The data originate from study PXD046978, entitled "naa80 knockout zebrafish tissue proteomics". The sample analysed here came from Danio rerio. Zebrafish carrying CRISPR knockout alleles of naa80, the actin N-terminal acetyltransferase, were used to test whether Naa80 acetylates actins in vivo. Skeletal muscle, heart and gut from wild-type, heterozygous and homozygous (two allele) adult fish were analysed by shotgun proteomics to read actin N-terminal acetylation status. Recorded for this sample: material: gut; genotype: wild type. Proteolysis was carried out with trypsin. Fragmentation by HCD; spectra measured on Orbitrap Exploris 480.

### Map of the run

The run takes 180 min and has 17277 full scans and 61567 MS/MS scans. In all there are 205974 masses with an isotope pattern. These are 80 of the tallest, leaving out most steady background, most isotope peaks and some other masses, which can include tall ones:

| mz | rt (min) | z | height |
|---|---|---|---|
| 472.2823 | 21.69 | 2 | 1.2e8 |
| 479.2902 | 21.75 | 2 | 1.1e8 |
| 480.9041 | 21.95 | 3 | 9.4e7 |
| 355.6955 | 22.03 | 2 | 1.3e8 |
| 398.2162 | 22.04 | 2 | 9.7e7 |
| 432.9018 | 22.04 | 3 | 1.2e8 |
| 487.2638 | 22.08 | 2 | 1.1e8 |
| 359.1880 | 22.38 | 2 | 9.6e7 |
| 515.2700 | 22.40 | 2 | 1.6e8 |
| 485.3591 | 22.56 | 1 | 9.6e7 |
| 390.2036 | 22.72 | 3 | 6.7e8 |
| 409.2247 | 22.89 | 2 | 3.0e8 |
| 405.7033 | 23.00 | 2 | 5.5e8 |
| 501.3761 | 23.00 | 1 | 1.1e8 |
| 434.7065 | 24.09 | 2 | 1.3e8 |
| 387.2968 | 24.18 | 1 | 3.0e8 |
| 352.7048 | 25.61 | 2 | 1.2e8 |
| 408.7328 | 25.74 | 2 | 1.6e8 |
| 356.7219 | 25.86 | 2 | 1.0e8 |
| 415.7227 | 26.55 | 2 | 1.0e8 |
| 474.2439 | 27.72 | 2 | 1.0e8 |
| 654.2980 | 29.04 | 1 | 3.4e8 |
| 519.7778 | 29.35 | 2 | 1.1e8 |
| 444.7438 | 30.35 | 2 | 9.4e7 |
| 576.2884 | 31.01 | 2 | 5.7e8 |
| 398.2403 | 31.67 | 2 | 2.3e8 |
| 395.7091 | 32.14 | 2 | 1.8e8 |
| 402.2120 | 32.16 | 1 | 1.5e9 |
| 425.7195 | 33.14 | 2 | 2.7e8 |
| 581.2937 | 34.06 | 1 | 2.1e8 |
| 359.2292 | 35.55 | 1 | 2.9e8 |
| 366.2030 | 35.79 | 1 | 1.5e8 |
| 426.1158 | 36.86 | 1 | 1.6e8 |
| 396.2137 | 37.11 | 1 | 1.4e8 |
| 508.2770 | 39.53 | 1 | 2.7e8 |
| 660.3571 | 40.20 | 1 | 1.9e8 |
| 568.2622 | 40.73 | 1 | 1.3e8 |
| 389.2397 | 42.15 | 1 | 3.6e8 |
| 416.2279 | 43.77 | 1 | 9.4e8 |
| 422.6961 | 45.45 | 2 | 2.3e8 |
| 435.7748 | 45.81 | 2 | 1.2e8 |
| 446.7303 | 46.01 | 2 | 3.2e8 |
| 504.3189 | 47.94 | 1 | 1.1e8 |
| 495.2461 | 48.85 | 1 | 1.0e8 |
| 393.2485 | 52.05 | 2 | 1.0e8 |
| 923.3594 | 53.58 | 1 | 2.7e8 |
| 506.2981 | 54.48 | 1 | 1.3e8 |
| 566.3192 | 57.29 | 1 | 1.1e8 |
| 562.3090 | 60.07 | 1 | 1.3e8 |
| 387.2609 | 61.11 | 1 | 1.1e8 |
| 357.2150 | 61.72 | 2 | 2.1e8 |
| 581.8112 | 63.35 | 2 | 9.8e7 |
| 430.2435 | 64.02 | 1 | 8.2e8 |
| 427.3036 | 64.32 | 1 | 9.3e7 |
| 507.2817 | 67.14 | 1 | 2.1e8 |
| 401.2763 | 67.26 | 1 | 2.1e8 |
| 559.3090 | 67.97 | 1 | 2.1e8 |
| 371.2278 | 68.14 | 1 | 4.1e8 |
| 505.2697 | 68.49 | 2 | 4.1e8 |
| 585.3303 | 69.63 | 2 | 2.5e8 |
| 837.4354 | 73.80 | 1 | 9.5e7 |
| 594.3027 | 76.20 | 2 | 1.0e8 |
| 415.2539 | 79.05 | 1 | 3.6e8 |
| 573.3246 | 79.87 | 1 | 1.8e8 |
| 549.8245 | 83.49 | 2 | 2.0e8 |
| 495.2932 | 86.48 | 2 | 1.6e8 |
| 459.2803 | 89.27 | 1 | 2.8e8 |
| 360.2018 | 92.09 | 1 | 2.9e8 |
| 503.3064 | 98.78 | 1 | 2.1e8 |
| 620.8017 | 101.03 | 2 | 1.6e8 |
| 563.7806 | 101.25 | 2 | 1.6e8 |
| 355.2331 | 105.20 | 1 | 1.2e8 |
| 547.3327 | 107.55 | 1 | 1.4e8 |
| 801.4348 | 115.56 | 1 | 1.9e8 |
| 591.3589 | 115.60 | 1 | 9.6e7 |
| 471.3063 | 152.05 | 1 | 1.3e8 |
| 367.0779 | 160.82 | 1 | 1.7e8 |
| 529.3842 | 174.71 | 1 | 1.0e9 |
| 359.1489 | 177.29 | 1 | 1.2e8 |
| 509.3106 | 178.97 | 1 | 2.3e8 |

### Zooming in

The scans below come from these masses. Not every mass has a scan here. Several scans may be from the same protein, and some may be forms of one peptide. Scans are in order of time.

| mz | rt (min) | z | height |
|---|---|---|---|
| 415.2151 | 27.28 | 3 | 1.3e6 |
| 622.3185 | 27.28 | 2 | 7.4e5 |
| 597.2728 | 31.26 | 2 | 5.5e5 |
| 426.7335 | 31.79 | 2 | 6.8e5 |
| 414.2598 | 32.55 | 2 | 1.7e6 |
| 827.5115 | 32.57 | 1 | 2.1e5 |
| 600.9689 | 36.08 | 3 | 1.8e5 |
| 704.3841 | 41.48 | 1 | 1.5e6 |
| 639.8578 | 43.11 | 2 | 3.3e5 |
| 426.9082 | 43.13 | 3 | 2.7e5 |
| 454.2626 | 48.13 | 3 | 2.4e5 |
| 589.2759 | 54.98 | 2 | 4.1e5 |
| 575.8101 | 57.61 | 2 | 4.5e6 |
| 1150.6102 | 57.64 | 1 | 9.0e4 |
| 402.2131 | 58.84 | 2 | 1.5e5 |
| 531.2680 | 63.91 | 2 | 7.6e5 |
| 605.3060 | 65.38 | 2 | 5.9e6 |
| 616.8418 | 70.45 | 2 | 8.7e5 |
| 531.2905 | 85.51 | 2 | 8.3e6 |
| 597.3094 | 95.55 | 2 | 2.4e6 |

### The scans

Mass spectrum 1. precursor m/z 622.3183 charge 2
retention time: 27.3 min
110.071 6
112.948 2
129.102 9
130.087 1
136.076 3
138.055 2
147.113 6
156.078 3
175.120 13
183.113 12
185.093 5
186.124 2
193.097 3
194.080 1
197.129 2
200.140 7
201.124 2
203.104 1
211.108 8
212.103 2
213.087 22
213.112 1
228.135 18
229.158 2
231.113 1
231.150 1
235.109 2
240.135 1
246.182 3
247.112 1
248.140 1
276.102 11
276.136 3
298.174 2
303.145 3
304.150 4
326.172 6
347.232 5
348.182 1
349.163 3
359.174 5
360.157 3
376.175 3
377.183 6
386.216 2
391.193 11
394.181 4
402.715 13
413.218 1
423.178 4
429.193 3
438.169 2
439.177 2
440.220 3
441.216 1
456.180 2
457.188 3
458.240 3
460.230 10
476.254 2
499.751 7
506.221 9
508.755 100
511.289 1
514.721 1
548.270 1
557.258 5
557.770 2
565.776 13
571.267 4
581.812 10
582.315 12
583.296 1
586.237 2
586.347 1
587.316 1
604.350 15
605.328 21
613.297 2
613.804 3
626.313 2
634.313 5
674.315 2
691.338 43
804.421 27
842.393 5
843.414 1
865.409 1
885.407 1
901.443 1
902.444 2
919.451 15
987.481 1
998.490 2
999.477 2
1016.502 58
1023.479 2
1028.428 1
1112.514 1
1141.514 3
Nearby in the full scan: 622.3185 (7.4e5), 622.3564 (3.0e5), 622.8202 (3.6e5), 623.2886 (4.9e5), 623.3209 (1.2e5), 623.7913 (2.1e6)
Possible sequences:
1) LNPDIGKDTDR (very high)
From: L-lactate dehydrogenase B-B chain (ldhbb, Q6DGK2)
Fragment ions:
y_1 175.120
internal-PD-28 185.093
internal-GK 186.124
a_2 200.140
b_2-17 211.108
internal-NP 212.103
internal-PD 213.087
b_2 228.135
internal-PDI 326.172
y_3 391.193
y_7(2+) 402.715
y_8(2+) 460.230
y_9-18(2+) 499.751
y_4 506.221
y_9(2+) 508.755
internal-PDIGK 511.289
y_10-17(2+) 557.258
y_10(2+) 565.776
precursor-17(2+) 613.804
internal-PDIGKD 626.313
y_5 634.313
y_6-17 674.315
y_6 691.338
y_7 804.421
y_8-18 901.443
y_8 919.451
y_9-18 998.490
y_9-17 999.477
y_9 1016.502

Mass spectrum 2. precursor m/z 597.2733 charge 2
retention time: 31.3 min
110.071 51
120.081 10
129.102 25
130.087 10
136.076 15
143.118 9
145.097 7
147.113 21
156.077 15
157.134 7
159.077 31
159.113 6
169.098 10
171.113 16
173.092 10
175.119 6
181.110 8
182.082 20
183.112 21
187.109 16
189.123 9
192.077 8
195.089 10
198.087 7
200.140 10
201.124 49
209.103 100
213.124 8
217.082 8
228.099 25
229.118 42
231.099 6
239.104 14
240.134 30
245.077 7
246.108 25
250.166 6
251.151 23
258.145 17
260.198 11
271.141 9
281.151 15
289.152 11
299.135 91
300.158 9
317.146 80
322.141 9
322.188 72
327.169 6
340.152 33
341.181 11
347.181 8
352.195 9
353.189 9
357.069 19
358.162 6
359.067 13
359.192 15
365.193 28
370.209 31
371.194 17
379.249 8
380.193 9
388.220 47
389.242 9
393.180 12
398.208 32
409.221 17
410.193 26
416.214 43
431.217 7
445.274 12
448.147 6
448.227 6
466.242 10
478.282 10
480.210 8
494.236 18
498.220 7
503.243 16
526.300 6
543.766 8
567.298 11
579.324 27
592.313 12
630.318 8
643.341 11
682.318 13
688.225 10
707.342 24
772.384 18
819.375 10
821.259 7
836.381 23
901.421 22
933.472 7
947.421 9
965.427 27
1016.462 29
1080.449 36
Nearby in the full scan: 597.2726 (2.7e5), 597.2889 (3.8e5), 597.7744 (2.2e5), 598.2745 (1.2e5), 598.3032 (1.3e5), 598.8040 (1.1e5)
Possible sequences:
1) LDEEDM(ox)NALK (very high)
From: alcohol dehydrogenase (NADP(+)) (wu:fd58h08, A0A8M1PA35)
Fragment ions:
y_1-18 129.102
y_1-17 130.087
y_1 147.113
a_2 201.124
b_2 229.118
y_2 260.198
b_3-18 340.152
b_3 358.162
y_4 445.274
y_5 592.313
y_6-64 643.341
y_6 707.342
y_7-64 772.384
y_7 836.381
y_8-64 901.421
y_8-18 947.421
y_8 965.427
y_9 1080.449

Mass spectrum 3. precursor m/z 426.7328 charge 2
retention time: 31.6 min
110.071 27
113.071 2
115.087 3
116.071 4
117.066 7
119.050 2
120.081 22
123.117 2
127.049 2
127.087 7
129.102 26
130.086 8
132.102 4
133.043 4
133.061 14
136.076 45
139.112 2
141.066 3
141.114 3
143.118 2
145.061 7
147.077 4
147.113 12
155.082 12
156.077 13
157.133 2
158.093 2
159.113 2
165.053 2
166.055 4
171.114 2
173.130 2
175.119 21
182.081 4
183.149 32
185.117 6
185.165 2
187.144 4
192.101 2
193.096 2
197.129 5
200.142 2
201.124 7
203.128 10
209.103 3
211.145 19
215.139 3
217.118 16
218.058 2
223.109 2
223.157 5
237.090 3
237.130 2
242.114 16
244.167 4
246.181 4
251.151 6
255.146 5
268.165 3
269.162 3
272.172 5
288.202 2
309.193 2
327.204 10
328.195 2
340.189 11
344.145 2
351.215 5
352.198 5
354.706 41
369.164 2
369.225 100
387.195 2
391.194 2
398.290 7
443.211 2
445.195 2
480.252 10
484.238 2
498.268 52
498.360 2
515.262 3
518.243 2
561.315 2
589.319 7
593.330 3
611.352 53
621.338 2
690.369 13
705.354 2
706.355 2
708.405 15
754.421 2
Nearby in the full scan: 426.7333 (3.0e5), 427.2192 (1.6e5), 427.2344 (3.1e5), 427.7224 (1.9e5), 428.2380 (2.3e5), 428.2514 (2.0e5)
Possible sequences:
1) SGPLEPPR (very high)
From: L-lactate dehydrogenase B-B chain (ldhbb, Q6DGK2)
Fragment ions:
a_2 117.066
b_2-18 127.049
internal-GP-28 127.087
b_2 145.061
internal-GP 155.082
y_1-17 158.093
y_1 175.119
internal-PL-28 183.149
internal-PL 211.145
b_3 242.114
y_2-17 255.146
internal-GPL 268.165
y_2 272.172
internal-PLE 340.189
y_3-18 351.215
y_3-17 352.198
y_6(2+) 354.706
y_3 369.225
y_4-18 480.252
b_5 484.238
y_4 498.268
y_5 611.352
y_6 708.405

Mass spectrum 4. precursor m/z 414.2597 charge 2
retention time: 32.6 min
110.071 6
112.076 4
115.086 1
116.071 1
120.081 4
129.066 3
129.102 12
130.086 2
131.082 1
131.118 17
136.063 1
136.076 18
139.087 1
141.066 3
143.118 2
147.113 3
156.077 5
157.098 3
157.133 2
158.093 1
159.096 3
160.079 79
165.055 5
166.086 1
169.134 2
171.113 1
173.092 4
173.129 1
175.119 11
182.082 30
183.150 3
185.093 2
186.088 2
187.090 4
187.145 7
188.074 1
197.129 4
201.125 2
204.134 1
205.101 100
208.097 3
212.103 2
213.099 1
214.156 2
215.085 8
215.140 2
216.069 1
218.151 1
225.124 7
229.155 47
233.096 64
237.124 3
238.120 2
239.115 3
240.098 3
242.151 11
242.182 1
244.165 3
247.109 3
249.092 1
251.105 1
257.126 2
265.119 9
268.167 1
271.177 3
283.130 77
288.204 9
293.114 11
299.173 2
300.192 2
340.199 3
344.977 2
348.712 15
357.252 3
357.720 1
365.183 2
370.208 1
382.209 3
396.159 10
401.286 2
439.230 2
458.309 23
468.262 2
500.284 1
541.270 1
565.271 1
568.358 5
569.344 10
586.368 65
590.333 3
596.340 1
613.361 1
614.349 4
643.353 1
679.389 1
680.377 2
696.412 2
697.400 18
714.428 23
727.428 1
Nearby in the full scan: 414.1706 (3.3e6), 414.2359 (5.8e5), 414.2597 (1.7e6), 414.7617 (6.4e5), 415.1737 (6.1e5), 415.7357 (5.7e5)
Possible sequences:
1) IQQGIIR (high)
From: alcohol dehydrogenase (NADP(+)) (wu:fd58h08, A0A8M1PA35)
Fragment ions:
y_1-17 158.093
y_1 175.119
a_2 214.156
b_2-17 225.124
b_2 242.151
y_2-17 271.177
y_2 288.204
internal-QGI 299.173
y_6(2+) 357.720
b_3 370.208
y_3 401.286
y_4 458.309
y_5-17 569.344
y_5 586.368
y_6-17 697.400
y_6 714.428

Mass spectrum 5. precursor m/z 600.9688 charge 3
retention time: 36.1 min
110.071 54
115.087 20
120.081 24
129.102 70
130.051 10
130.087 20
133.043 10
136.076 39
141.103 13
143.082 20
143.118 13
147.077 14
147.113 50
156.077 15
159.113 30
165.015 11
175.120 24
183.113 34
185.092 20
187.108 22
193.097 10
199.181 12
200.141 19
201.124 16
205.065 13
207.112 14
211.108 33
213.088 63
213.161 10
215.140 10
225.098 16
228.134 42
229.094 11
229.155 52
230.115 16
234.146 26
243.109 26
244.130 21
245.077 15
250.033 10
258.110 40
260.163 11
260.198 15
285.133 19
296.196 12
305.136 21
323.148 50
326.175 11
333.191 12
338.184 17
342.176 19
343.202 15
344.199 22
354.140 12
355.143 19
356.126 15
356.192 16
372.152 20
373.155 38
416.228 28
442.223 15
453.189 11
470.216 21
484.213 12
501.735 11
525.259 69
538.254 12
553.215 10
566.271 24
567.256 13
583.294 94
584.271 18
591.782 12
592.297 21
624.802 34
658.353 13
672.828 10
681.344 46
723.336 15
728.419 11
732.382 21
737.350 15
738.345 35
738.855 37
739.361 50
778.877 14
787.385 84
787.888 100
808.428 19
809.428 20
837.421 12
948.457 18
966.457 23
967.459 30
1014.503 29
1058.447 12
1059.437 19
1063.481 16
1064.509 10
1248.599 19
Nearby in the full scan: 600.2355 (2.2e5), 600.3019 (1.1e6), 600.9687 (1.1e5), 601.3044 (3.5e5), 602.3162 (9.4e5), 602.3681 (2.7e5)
Against scan 1, the neutral mass is about 557.26 Da heavier. The peaks in common include that scan's b_2. Shifted by that mass, divided by the ion's charge: scan 1's y_1 to 732.382 (y_5 here), y_3 to 948.457 (y_7 here), y_4 to 1063.481 (y_8 here), y_6 to 1248.599 (y_10 here), y_7(2+) to 681.344 (y_11(2+) here).
Possible sequences:
1) LNPDIGKDTDRENWK (very high)
From: L-lactate dehydrogenase B-B chain (ldhbb, Q6DGK2)
Fragment ions:
y_1-18 129.102
y_1-17 130.087
y_1 147.113
a_2 200.141
b_2-17 211.108
b_2 228.134
y_2 333.191
y_13(3+) 525.259
y_10(2+) 624.802
y_11-17(2+) 672.828
y_11(2+) 681.344
y_5 732.382
y_12(2+) 738.855
y_12(2+) isotope 739.361
y_13-17(2+) 778.877
y_13(2+) 787.385
y_13(2+) isotope 787.888
y_7 948.457
y_8 1063.481
y_10 1248.599

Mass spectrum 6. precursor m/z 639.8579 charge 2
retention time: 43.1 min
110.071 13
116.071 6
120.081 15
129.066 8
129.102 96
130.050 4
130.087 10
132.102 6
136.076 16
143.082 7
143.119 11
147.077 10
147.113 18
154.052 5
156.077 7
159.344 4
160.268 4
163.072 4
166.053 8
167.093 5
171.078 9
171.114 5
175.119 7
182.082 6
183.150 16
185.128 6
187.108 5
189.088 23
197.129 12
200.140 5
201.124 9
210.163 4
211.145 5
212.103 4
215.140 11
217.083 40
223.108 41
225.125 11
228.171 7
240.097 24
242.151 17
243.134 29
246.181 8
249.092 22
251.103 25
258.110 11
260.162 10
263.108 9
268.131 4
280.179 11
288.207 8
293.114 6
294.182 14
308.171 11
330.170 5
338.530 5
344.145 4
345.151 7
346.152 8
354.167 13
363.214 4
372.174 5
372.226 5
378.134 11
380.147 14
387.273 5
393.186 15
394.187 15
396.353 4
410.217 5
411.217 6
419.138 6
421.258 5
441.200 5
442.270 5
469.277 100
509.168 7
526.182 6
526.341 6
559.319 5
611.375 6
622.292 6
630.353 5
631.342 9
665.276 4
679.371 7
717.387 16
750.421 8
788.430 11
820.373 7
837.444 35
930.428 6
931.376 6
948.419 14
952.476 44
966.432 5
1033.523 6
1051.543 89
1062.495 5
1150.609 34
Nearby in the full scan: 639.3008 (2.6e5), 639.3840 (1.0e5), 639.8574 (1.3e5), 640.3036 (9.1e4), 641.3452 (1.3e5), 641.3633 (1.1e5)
Possible sequences:
1) KVVDSAYEVIR (very high)
From: L-lactate dehydrogenase B-B chain (ldhbb, Q6DGK2)
Fragment ions:
imm. Y 136.076
y_1 175.119
b_2-18 210.163
b_2-17 211.145
b_2 228.171
y_2 288.207
y_3 387.273
y_7-18(2+) 410.217
b_4 442.270
precursor-17(2+) 631.342
y_5 679.371
y_6 750.421
y_7 837.444
y_8 952.476
y_9-18 1033.523
y_9 1051.543
y_10 1150.609

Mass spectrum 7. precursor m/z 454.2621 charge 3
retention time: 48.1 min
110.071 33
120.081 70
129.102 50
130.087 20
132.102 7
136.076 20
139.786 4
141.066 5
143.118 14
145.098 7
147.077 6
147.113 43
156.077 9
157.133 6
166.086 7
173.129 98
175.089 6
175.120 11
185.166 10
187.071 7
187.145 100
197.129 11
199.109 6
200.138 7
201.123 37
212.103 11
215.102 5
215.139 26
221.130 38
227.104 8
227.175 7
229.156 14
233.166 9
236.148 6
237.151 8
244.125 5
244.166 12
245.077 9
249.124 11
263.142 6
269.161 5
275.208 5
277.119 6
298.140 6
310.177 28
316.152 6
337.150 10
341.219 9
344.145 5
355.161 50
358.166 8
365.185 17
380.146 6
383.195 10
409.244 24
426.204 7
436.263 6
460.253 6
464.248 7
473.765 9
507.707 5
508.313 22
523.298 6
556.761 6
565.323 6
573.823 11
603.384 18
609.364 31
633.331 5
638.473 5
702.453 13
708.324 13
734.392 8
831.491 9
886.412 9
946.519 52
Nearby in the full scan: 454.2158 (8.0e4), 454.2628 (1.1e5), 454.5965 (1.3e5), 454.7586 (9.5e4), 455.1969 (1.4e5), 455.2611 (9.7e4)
Possible sequences:
1) TLTVDEVSQLKK (very high)
From: L-lactate dehydrogenase B-B chain (ldhbb, Q6DGK2)
Fragment ions:
y_1-18 129.102
y_1-17 130.087
y_1 147.113
a_2 187.145
b_2-18 197.129
b_2 215.139
y_2 275.208
internal-TVD-18 298.140
internal-TVD 316.152
internal-VDE 344.145
y_8(2+) 473.765
y_9(2+) 523.298
y_10(2+) 573.823
y_5 603.384
y_6 702.453
y_7 831.491
y_8 946.519

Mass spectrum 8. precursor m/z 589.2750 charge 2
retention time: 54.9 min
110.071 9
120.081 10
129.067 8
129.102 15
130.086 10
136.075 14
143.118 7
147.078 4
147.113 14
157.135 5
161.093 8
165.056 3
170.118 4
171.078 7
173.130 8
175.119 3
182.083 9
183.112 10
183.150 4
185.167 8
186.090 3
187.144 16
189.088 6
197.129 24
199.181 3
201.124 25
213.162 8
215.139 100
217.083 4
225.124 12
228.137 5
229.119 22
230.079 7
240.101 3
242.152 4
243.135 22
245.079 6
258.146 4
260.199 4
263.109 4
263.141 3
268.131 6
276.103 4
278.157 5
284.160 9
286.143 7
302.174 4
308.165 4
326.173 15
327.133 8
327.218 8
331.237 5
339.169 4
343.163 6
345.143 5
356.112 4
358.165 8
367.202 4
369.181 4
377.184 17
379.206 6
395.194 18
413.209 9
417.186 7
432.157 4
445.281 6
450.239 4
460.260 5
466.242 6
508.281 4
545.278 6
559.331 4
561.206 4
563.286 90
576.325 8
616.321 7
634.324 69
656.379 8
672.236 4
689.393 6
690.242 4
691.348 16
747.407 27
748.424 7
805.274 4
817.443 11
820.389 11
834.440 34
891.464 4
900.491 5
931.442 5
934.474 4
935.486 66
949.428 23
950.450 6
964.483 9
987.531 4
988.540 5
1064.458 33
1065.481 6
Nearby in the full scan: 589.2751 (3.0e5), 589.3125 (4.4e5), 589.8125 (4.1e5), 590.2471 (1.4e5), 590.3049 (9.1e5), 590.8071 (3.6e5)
Compared with scan 2, the neutral mass is about 16.00 Da lighter. Recurring here: that scan's b_2, b_3, y_1, y_2 and y_4. Moved by the same mass: that scan's y_5 to 576.325, y_6 to 691.348, y_7 to 820.389, y_8 to 949.428, y_9 to 1064.458.
Possible sequences:
1) LDEEDMNALK (very high)
From: alcohol dehydrogenase (NADP(+)) (wu:fd58h08, A0A8M1PA35)
Fragment ions:
y_1-18 129.102
y_1-17 130.086
y_1 147.113
a_2 201.124
b_2 229.119
y_2 260.199
y_3 331.237
b_3 358.165
y_4 445.281
y_5 576.325
y_6 691.348
y_7 820.389
y_8-18 931.442
y_8 949.428
y_9 1064.458

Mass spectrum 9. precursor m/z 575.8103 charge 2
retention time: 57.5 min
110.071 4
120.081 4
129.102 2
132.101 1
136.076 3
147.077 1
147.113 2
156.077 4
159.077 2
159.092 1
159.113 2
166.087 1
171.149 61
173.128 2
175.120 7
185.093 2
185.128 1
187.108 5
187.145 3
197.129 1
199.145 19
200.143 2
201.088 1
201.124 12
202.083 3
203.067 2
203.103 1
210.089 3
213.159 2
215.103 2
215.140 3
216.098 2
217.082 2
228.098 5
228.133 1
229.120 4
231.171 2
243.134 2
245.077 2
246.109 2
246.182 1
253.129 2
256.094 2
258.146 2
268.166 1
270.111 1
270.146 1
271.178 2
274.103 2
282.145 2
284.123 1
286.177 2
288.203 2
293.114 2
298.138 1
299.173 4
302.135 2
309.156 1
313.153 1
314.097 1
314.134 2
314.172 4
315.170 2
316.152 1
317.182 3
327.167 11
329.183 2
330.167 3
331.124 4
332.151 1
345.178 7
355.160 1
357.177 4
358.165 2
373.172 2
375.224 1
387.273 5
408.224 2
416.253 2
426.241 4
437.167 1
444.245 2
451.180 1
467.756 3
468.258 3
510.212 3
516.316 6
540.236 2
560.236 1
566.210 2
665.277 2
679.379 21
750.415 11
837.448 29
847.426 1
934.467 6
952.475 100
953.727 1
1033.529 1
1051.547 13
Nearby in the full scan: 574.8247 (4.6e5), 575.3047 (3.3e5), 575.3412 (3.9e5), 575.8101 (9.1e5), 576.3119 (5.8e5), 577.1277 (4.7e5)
Compared with scan 6, the neutral mass is about 128.10 Da lighter. The peaks in common include that scan's y_1, y_2, y_3, y_5, y_6, y_7, y_8 and y_9. Moved by the same mass: scan 6's b_4 to 314.172 (b_3 here).
Possible sequences:
1) VVDSAYEVIR (very high)
From: L-lactate dehydrogenase B-B chain (ldhbb, Q6DGK2)
Fragment ions:
imm. Y 136.076
internal-SA 159.077
a_2 171.149
y_1 175.120
internal-VD-28 187.108
b_2 199.145
internal-EV-28 201.124
internal-DS 203.067
internal-VI 213.159
internal-VD 215.103
internal-EV 229.120
internal-DSA-18 256.094
y_2-17 271.178
internal-DSA 274.103
internal-VDS-18 284.123
a_3 286.177
y_2 288.203
internal-YE 293.114
internal-VDS 302.135
b_3 314.172
internal-VDSA 373.172
y_3 387.273
internal-DSAY 437.167
internal-SAYE 451.180
y_4 516.316
y_5 679.379
y_6 750.415
y_7 837.448
y_8-18 934.467
y_8 952.475
y_9-18 1033.529
y_9 1051.547

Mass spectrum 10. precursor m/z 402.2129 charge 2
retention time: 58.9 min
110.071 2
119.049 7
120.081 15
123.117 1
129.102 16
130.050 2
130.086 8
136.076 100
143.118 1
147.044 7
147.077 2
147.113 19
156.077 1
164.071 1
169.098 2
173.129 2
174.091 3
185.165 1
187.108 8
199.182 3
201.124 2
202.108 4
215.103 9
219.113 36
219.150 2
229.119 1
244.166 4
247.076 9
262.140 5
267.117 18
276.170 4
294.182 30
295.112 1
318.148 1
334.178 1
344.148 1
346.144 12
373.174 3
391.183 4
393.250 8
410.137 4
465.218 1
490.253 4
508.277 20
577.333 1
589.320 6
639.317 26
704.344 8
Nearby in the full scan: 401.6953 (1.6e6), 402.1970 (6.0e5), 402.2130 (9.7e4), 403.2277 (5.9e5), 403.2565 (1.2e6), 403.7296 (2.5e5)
Possible sequences:
1) VDVVEDK (very high)
From: L-lactate dehydrogenase B-B chain (ldhbb, Q6DGK2)
Fragment ions:
y_1-18 129.102
y_1-17 130.086
y_1 147.113
a_2 187.108
b_2 215.103
y_2 262.140
y_3-18 373.174
y_3 391.183
y_4 490.253
y_5 589.320
y_6 704.344

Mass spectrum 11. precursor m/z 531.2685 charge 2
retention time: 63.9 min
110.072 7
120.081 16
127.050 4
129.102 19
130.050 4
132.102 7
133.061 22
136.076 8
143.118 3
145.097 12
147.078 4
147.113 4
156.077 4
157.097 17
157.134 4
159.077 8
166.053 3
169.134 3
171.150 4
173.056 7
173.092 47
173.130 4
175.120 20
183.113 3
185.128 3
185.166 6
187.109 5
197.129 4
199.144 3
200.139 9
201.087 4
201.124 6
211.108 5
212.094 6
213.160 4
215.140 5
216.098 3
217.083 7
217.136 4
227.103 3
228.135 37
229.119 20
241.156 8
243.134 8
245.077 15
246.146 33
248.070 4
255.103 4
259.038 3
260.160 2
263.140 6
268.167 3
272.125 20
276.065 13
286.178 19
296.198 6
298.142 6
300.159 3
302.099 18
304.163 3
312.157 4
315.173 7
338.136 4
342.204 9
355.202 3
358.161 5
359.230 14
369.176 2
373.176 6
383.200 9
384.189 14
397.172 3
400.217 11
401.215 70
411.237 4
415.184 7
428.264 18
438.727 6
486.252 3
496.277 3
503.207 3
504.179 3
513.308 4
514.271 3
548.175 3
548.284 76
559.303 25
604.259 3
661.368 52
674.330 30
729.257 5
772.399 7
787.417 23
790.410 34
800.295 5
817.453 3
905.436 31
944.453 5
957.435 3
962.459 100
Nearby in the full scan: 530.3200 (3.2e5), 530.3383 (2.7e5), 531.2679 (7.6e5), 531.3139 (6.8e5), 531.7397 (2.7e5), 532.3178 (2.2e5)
Possible sequences:
1) VGDELFPER (very high)
From: alcohol dehydrogenase (NADP(+)) (wu:fd58h08, A0A8M1PA35)
Fragment ions:
imm. F 120.081
a_2 129.102
b_2 157.097
internal-GD 173.056
y_1 175.120
internal-EL-28 215.140
internal-DE-28 217.083
internal-PE 227.103
internal-EL 243.134
internal-DE 245.077
b_3 272.125
internal-GDE 302.099
y_2 304.163
internal-DEL 358.161
y_3-18 383.200
y_3-17 384.189
y_3 401.215
internal-GDEL 415.184
y_4 548.284
y_5 661.368
y_6-18 772.399
y_6 790.410
y_7 905.436
y_8-18 944.453
y_8 962.459

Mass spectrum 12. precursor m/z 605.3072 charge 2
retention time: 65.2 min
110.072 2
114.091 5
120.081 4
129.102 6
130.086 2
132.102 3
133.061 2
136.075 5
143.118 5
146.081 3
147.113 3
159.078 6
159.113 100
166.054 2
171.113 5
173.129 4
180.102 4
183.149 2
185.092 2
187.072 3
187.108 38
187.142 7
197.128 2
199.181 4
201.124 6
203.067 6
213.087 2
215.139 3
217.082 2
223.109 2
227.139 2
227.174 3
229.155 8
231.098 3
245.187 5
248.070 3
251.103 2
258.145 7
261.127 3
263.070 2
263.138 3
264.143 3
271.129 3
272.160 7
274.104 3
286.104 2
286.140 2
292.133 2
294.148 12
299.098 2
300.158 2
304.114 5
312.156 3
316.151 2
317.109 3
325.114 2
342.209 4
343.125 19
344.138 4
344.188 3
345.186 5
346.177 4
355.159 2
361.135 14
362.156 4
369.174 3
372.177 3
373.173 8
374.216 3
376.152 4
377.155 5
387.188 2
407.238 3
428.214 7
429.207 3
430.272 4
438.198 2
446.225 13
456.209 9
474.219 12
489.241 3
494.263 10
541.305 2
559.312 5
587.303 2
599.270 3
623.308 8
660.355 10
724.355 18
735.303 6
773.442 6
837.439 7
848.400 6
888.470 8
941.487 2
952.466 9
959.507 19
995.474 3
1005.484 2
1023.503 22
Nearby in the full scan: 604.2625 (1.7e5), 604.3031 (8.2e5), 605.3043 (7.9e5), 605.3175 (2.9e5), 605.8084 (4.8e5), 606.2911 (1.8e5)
Possible sequences:
1) SVADLTESIM(ox)K (very high)
From: L-lactate dehydrogenase B-B chain (ldhbb, Q6DGK2)
Fragment ions:
y_1-18 129.102
y_1-17 130.086
internal-VA-28 143.118
y_1 147.113
internal-AD-28 159.078
a_2 159.113
internal-VA 171.113
internal-SI-28 173.129
internal-AD 187.072
b_2 187.108
internal-LT-18 197.128
internal-SI 201.124
internal-TE-18 213.087
internal-LT 215.139
internal-ES 217.082
internal-TE 231.098
b_3 258.145
internal-IM(ox) 261.127
internal-VAD 286.140
y_2 294.148
internal-ADL 300.158
y_5(2+) 312.156
b_4-18 355.159
b_4 373.173
y_4 494.263
a_6 559.312
b_6 587.303
y_5 623.308
y_6-64 660.355
y_6 724.355
y_7-64 773.442
y_7 837.439
y_8-64 888.470
y_8 952.466
y_9-64 959.507
y_9-18 1005.484
y_9 1023.503

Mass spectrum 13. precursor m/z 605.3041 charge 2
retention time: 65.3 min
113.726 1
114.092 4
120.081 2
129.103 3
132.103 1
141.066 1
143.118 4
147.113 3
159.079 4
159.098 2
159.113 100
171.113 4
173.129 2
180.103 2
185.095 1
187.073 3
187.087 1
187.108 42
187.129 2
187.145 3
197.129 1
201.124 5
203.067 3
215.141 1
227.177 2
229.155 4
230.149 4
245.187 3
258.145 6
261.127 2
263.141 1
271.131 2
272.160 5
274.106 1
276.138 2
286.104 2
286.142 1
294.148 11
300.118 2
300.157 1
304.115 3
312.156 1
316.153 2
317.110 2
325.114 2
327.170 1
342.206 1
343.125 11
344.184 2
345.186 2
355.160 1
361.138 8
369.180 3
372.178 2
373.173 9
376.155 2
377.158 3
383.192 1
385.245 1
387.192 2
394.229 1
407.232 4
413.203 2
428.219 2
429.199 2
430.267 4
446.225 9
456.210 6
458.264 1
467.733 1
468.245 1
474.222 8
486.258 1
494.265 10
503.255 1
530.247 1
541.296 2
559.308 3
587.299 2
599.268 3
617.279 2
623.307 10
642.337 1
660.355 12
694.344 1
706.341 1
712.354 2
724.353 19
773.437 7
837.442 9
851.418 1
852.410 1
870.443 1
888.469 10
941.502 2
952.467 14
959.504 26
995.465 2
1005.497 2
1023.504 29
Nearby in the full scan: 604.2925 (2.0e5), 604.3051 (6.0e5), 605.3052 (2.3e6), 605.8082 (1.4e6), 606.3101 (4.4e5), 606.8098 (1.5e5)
Same precursor as scan 12 and at about the same time. The peaks in common include scan 12's y_2, y_4, y_5, y_5(2+), y_6, y_7, y_8 and y_9.
Possible sequences:
1) SVADLTESIM(ox)K (very high)
From: L-lactate dehydrogenase B-B chain (ldhbb, Q6DGK2)
Fragment ions:
y_1-18 129.103
internal-VA-28 143.118
y_1 147.113
a_2 159.113
internal-VA 171.113
internal-SI-28 173.129
internal-AD 187.073
b_2 187.108
internal-LT-28 187.145
internal-LT-18 197.129
internal-SI 201.124
internal-LT 215.141
a_3 230.149
b_3 258.145
internal-IM(ox) 261.127
y_2-18 276.138
internal-VAD 286.142
y_2 294.148
internal-ADL 300.157
y_5(2+) 312.156
internal-LTE 344.184
b_4-18 355.160
b_4 373.173
y_3 407.232
y_4-64 430.267
a_5 458.264
y_8-18(2+) 467.733
b_5-18 468.245
b_5 486.258
y_4 494.265
y_9-18(2+) 503.255
a_6 559.308
b_6 587.299
y_5 623.307
y_6-64 660.355
y_6-18 706.341
y_6 724.353
y_7-64 773.437
y_7 837.442
y_8-64 888.469
y_8 952.467
y_9-64 959.504
y_9-18 1005.497
y_9 1023.504

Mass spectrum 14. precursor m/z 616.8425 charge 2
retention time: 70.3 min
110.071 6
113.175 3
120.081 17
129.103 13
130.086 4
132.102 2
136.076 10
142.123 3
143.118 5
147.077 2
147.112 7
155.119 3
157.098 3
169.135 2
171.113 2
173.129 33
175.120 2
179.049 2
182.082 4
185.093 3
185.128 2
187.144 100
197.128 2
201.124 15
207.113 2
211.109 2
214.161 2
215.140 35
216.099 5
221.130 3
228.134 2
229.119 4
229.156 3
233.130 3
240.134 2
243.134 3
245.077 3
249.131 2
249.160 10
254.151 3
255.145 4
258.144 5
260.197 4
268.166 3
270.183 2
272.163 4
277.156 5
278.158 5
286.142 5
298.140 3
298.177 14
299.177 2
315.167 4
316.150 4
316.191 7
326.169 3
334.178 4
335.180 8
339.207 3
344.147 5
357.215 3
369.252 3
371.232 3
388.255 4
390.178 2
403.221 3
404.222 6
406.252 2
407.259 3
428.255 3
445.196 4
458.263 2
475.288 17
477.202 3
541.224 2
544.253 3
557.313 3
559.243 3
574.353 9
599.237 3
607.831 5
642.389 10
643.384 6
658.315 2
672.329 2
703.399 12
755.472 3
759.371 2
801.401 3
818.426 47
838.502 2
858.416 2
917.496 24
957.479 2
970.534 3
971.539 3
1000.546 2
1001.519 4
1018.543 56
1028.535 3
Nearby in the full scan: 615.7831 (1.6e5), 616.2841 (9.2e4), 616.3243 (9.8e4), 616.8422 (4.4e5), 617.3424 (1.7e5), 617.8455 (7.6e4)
Against scan 7, the neutral mass is about 128.09 Da lighter. Shared peaks include scan 7's b_2 and y_1. Moved by the same mass: scan 7's y_5 to 475.288 (y_4 here), y_6 to 574.353 (y_5 here), y_7 to 703.399 (y_6 here), y_8 to 818.426 (y_7 here).
Possible sequences:
1) TLTVDEVSQLK (very high)
From: L-lactate dehydrogenase B-B chain (ldhbb, Q6DGK2)
Fragment ions:
y_1-18 129.103
y_1-17 130.086
y_1 147.112
internal-TV-28 173.129
a_2 187.144
b_2-18 197.128
internal-TV 201.124
internal-EV-18 211.109
b_2 215.140
internal-SQ 216.099
internal-EV 229.119
internal-DE 245.077
y_2 260.197
internal-TVD-18 298.140
b_3-18 298.177
internal-VSQ 315.167
internal-TVD 316.150
b_3 316.191
internal-VDE 344.147
y_3-17 371.232
y_3 388.255
internal-TVDE 445.196
y_4-17 458.263
y_4 475.288
y_10-18(2+) 557.313
y_5 574.353
precursor-18(2+) 607.831
y_6 703.399
y_7-17 801.401
y_7 818.426
y_8 917.496
y_9-17 1001.519
y_9 1018.543

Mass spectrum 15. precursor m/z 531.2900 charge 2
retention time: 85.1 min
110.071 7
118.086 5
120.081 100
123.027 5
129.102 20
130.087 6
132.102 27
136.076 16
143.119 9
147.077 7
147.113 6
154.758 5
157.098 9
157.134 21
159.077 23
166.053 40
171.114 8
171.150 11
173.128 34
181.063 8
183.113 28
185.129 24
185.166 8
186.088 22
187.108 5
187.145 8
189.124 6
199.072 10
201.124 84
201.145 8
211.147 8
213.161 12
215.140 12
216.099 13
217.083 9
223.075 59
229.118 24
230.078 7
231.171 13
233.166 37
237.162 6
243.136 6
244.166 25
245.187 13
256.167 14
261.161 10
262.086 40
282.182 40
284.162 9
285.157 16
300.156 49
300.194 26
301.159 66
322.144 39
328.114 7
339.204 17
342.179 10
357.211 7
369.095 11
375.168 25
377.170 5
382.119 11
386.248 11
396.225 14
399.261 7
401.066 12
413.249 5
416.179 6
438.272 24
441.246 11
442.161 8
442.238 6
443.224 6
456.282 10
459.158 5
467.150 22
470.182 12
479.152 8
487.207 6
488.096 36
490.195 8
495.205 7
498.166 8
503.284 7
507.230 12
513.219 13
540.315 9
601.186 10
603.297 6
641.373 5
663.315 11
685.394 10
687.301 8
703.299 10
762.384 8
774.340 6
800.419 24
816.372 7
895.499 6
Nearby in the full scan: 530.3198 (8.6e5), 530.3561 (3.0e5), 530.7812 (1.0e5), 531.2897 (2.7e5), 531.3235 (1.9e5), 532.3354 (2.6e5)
Possible sequences:
1) VTVVGVGQVGM(ox) (very high)
From: L-lactate dehydrogenase B-B chain (ldhbb, Q6DGK2)
Fragment ions:
y_2-64 159.077
y_1 166.053
a_2 173.128
b_2-18 183.113
b_2 201.124
y_2 223.075
internal-VVG 256.167
b_3-18 282.182
internal-VGQ 285.157
b_3 300.194
y_3 322.144
internal-GVGQ 342.179
internal-TVVG 357.211
b_4 399.261
b_5-18 438.272
y_5-64 443.224
b_5 456.282
y_5-17 490.195
y_5 507.230
y_7 663.315
y_8 762.384

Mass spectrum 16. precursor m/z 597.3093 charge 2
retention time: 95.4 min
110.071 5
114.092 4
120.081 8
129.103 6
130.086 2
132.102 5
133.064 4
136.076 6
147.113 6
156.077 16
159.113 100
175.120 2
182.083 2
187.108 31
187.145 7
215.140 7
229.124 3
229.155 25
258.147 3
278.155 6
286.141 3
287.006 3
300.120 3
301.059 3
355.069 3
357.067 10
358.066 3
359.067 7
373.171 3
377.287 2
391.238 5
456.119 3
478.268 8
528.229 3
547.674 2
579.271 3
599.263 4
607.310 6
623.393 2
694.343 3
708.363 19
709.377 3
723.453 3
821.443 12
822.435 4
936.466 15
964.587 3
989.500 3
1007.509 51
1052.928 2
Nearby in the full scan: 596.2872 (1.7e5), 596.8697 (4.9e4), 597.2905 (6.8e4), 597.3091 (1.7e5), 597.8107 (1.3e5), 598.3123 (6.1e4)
Compared with scan 13, this peptide measures about 15.99 Da lighter. Recurring here: that scan's b_2, b_3, b_4 and y_1. Shifted by that mass: scan 13's y_2 to 278.155, y_3 to 391.238, y_4 to 478.268, y_5 to 607.310, y_6 to 708.363.
Possible sequences:
1) SVADLTESIMK (very high)
From: L-lactate dehydrogenase B-B chain (ldhbb, Q6DGK2)
Fragment ions:
y_1-18 129.103
y_1-17 130.086
y_1 147.113
a_2 159.113
b_2 187.108
internal-LT-28 187.145
internal-LT 215.140
b_3 258.147
y_2 278.155
internal-VAD 286.141
b_4 373.171
y_3 391.238
y_4 478.268
y_5 607.310
y_6 708.363
y_7 821.443
y_8 936.466
y_9-18 989.500
y_9 1007.509

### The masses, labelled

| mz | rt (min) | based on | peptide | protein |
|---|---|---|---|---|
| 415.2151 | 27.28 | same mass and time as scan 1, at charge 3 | LNPDIGKDTDR | ldhbb |
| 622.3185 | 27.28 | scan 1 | LNPDIGKDTDR | ldhbb |
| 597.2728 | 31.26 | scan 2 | LDEEDM(ox)NALK | wu:fd58h08 |
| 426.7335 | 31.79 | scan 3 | SGPLEPPR | ldhbb |
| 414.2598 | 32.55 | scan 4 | IQQGIIR | wu:fd58h08 |
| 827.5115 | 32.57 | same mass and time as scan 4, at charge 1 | IQQGIIR | wu:fd58h08 |
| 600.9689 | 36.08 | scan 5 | LNPDIGKDTDRENWK | ldhbb |
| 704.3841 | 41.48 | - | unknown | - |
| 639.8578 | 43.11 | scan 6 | KVVDSAYEVIR | ldhbb |
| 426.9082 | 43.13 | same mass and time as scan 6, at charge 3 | KVVDSAYEVIR | ldhbb |
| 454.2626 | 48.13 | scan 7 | TLTVDEVSQLKK | ldhbb |
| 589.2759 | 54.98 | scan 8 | LDEEDMNALK | wu:fd58h08 |
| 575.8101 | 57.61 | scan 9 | VVDSAYEVIR | ldhbb |
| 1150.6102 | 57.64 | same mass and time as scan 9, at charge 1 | VVDSAYEVIR | ldhbb |
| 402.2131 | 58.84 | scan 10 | VDVVEDK | ldhbb |
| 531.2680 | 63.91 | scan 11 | VGDELFPER | wu:fd58h08 |
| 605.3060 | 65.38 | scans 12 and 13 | SVADLTESIM(ox)K | ldhbb |
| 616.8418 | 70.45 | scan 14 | TLTVDEVSQLK | ldhbb |
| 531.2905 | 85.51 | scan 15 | VTVVGVGQVGM(ox) | ldhbb |
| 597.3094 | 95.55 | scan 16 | SVADLTESIMK | ldhbb |

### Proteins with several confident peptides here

- Scans 1, 3, 5, 6, 7, 9, 10, 12, 13, 14, 15 and 16: 10 peptides of L-lactate dehydrogenase B-B chain (ldhbb, Q6DGK2). These scans cover residues 14-21, 24-34, 52-58, 215-229, 234-244, 256-266 and 308-319 of its 334 residues.
- Scans 2, 4, 8 and 11: 3 peptides of alcohol dehydrogenase (NADP(+)) (wu:fd58h08, A0A8M1PA35). These scans cover residues 72-78, 128-136 and 292-301 of its 324 residues.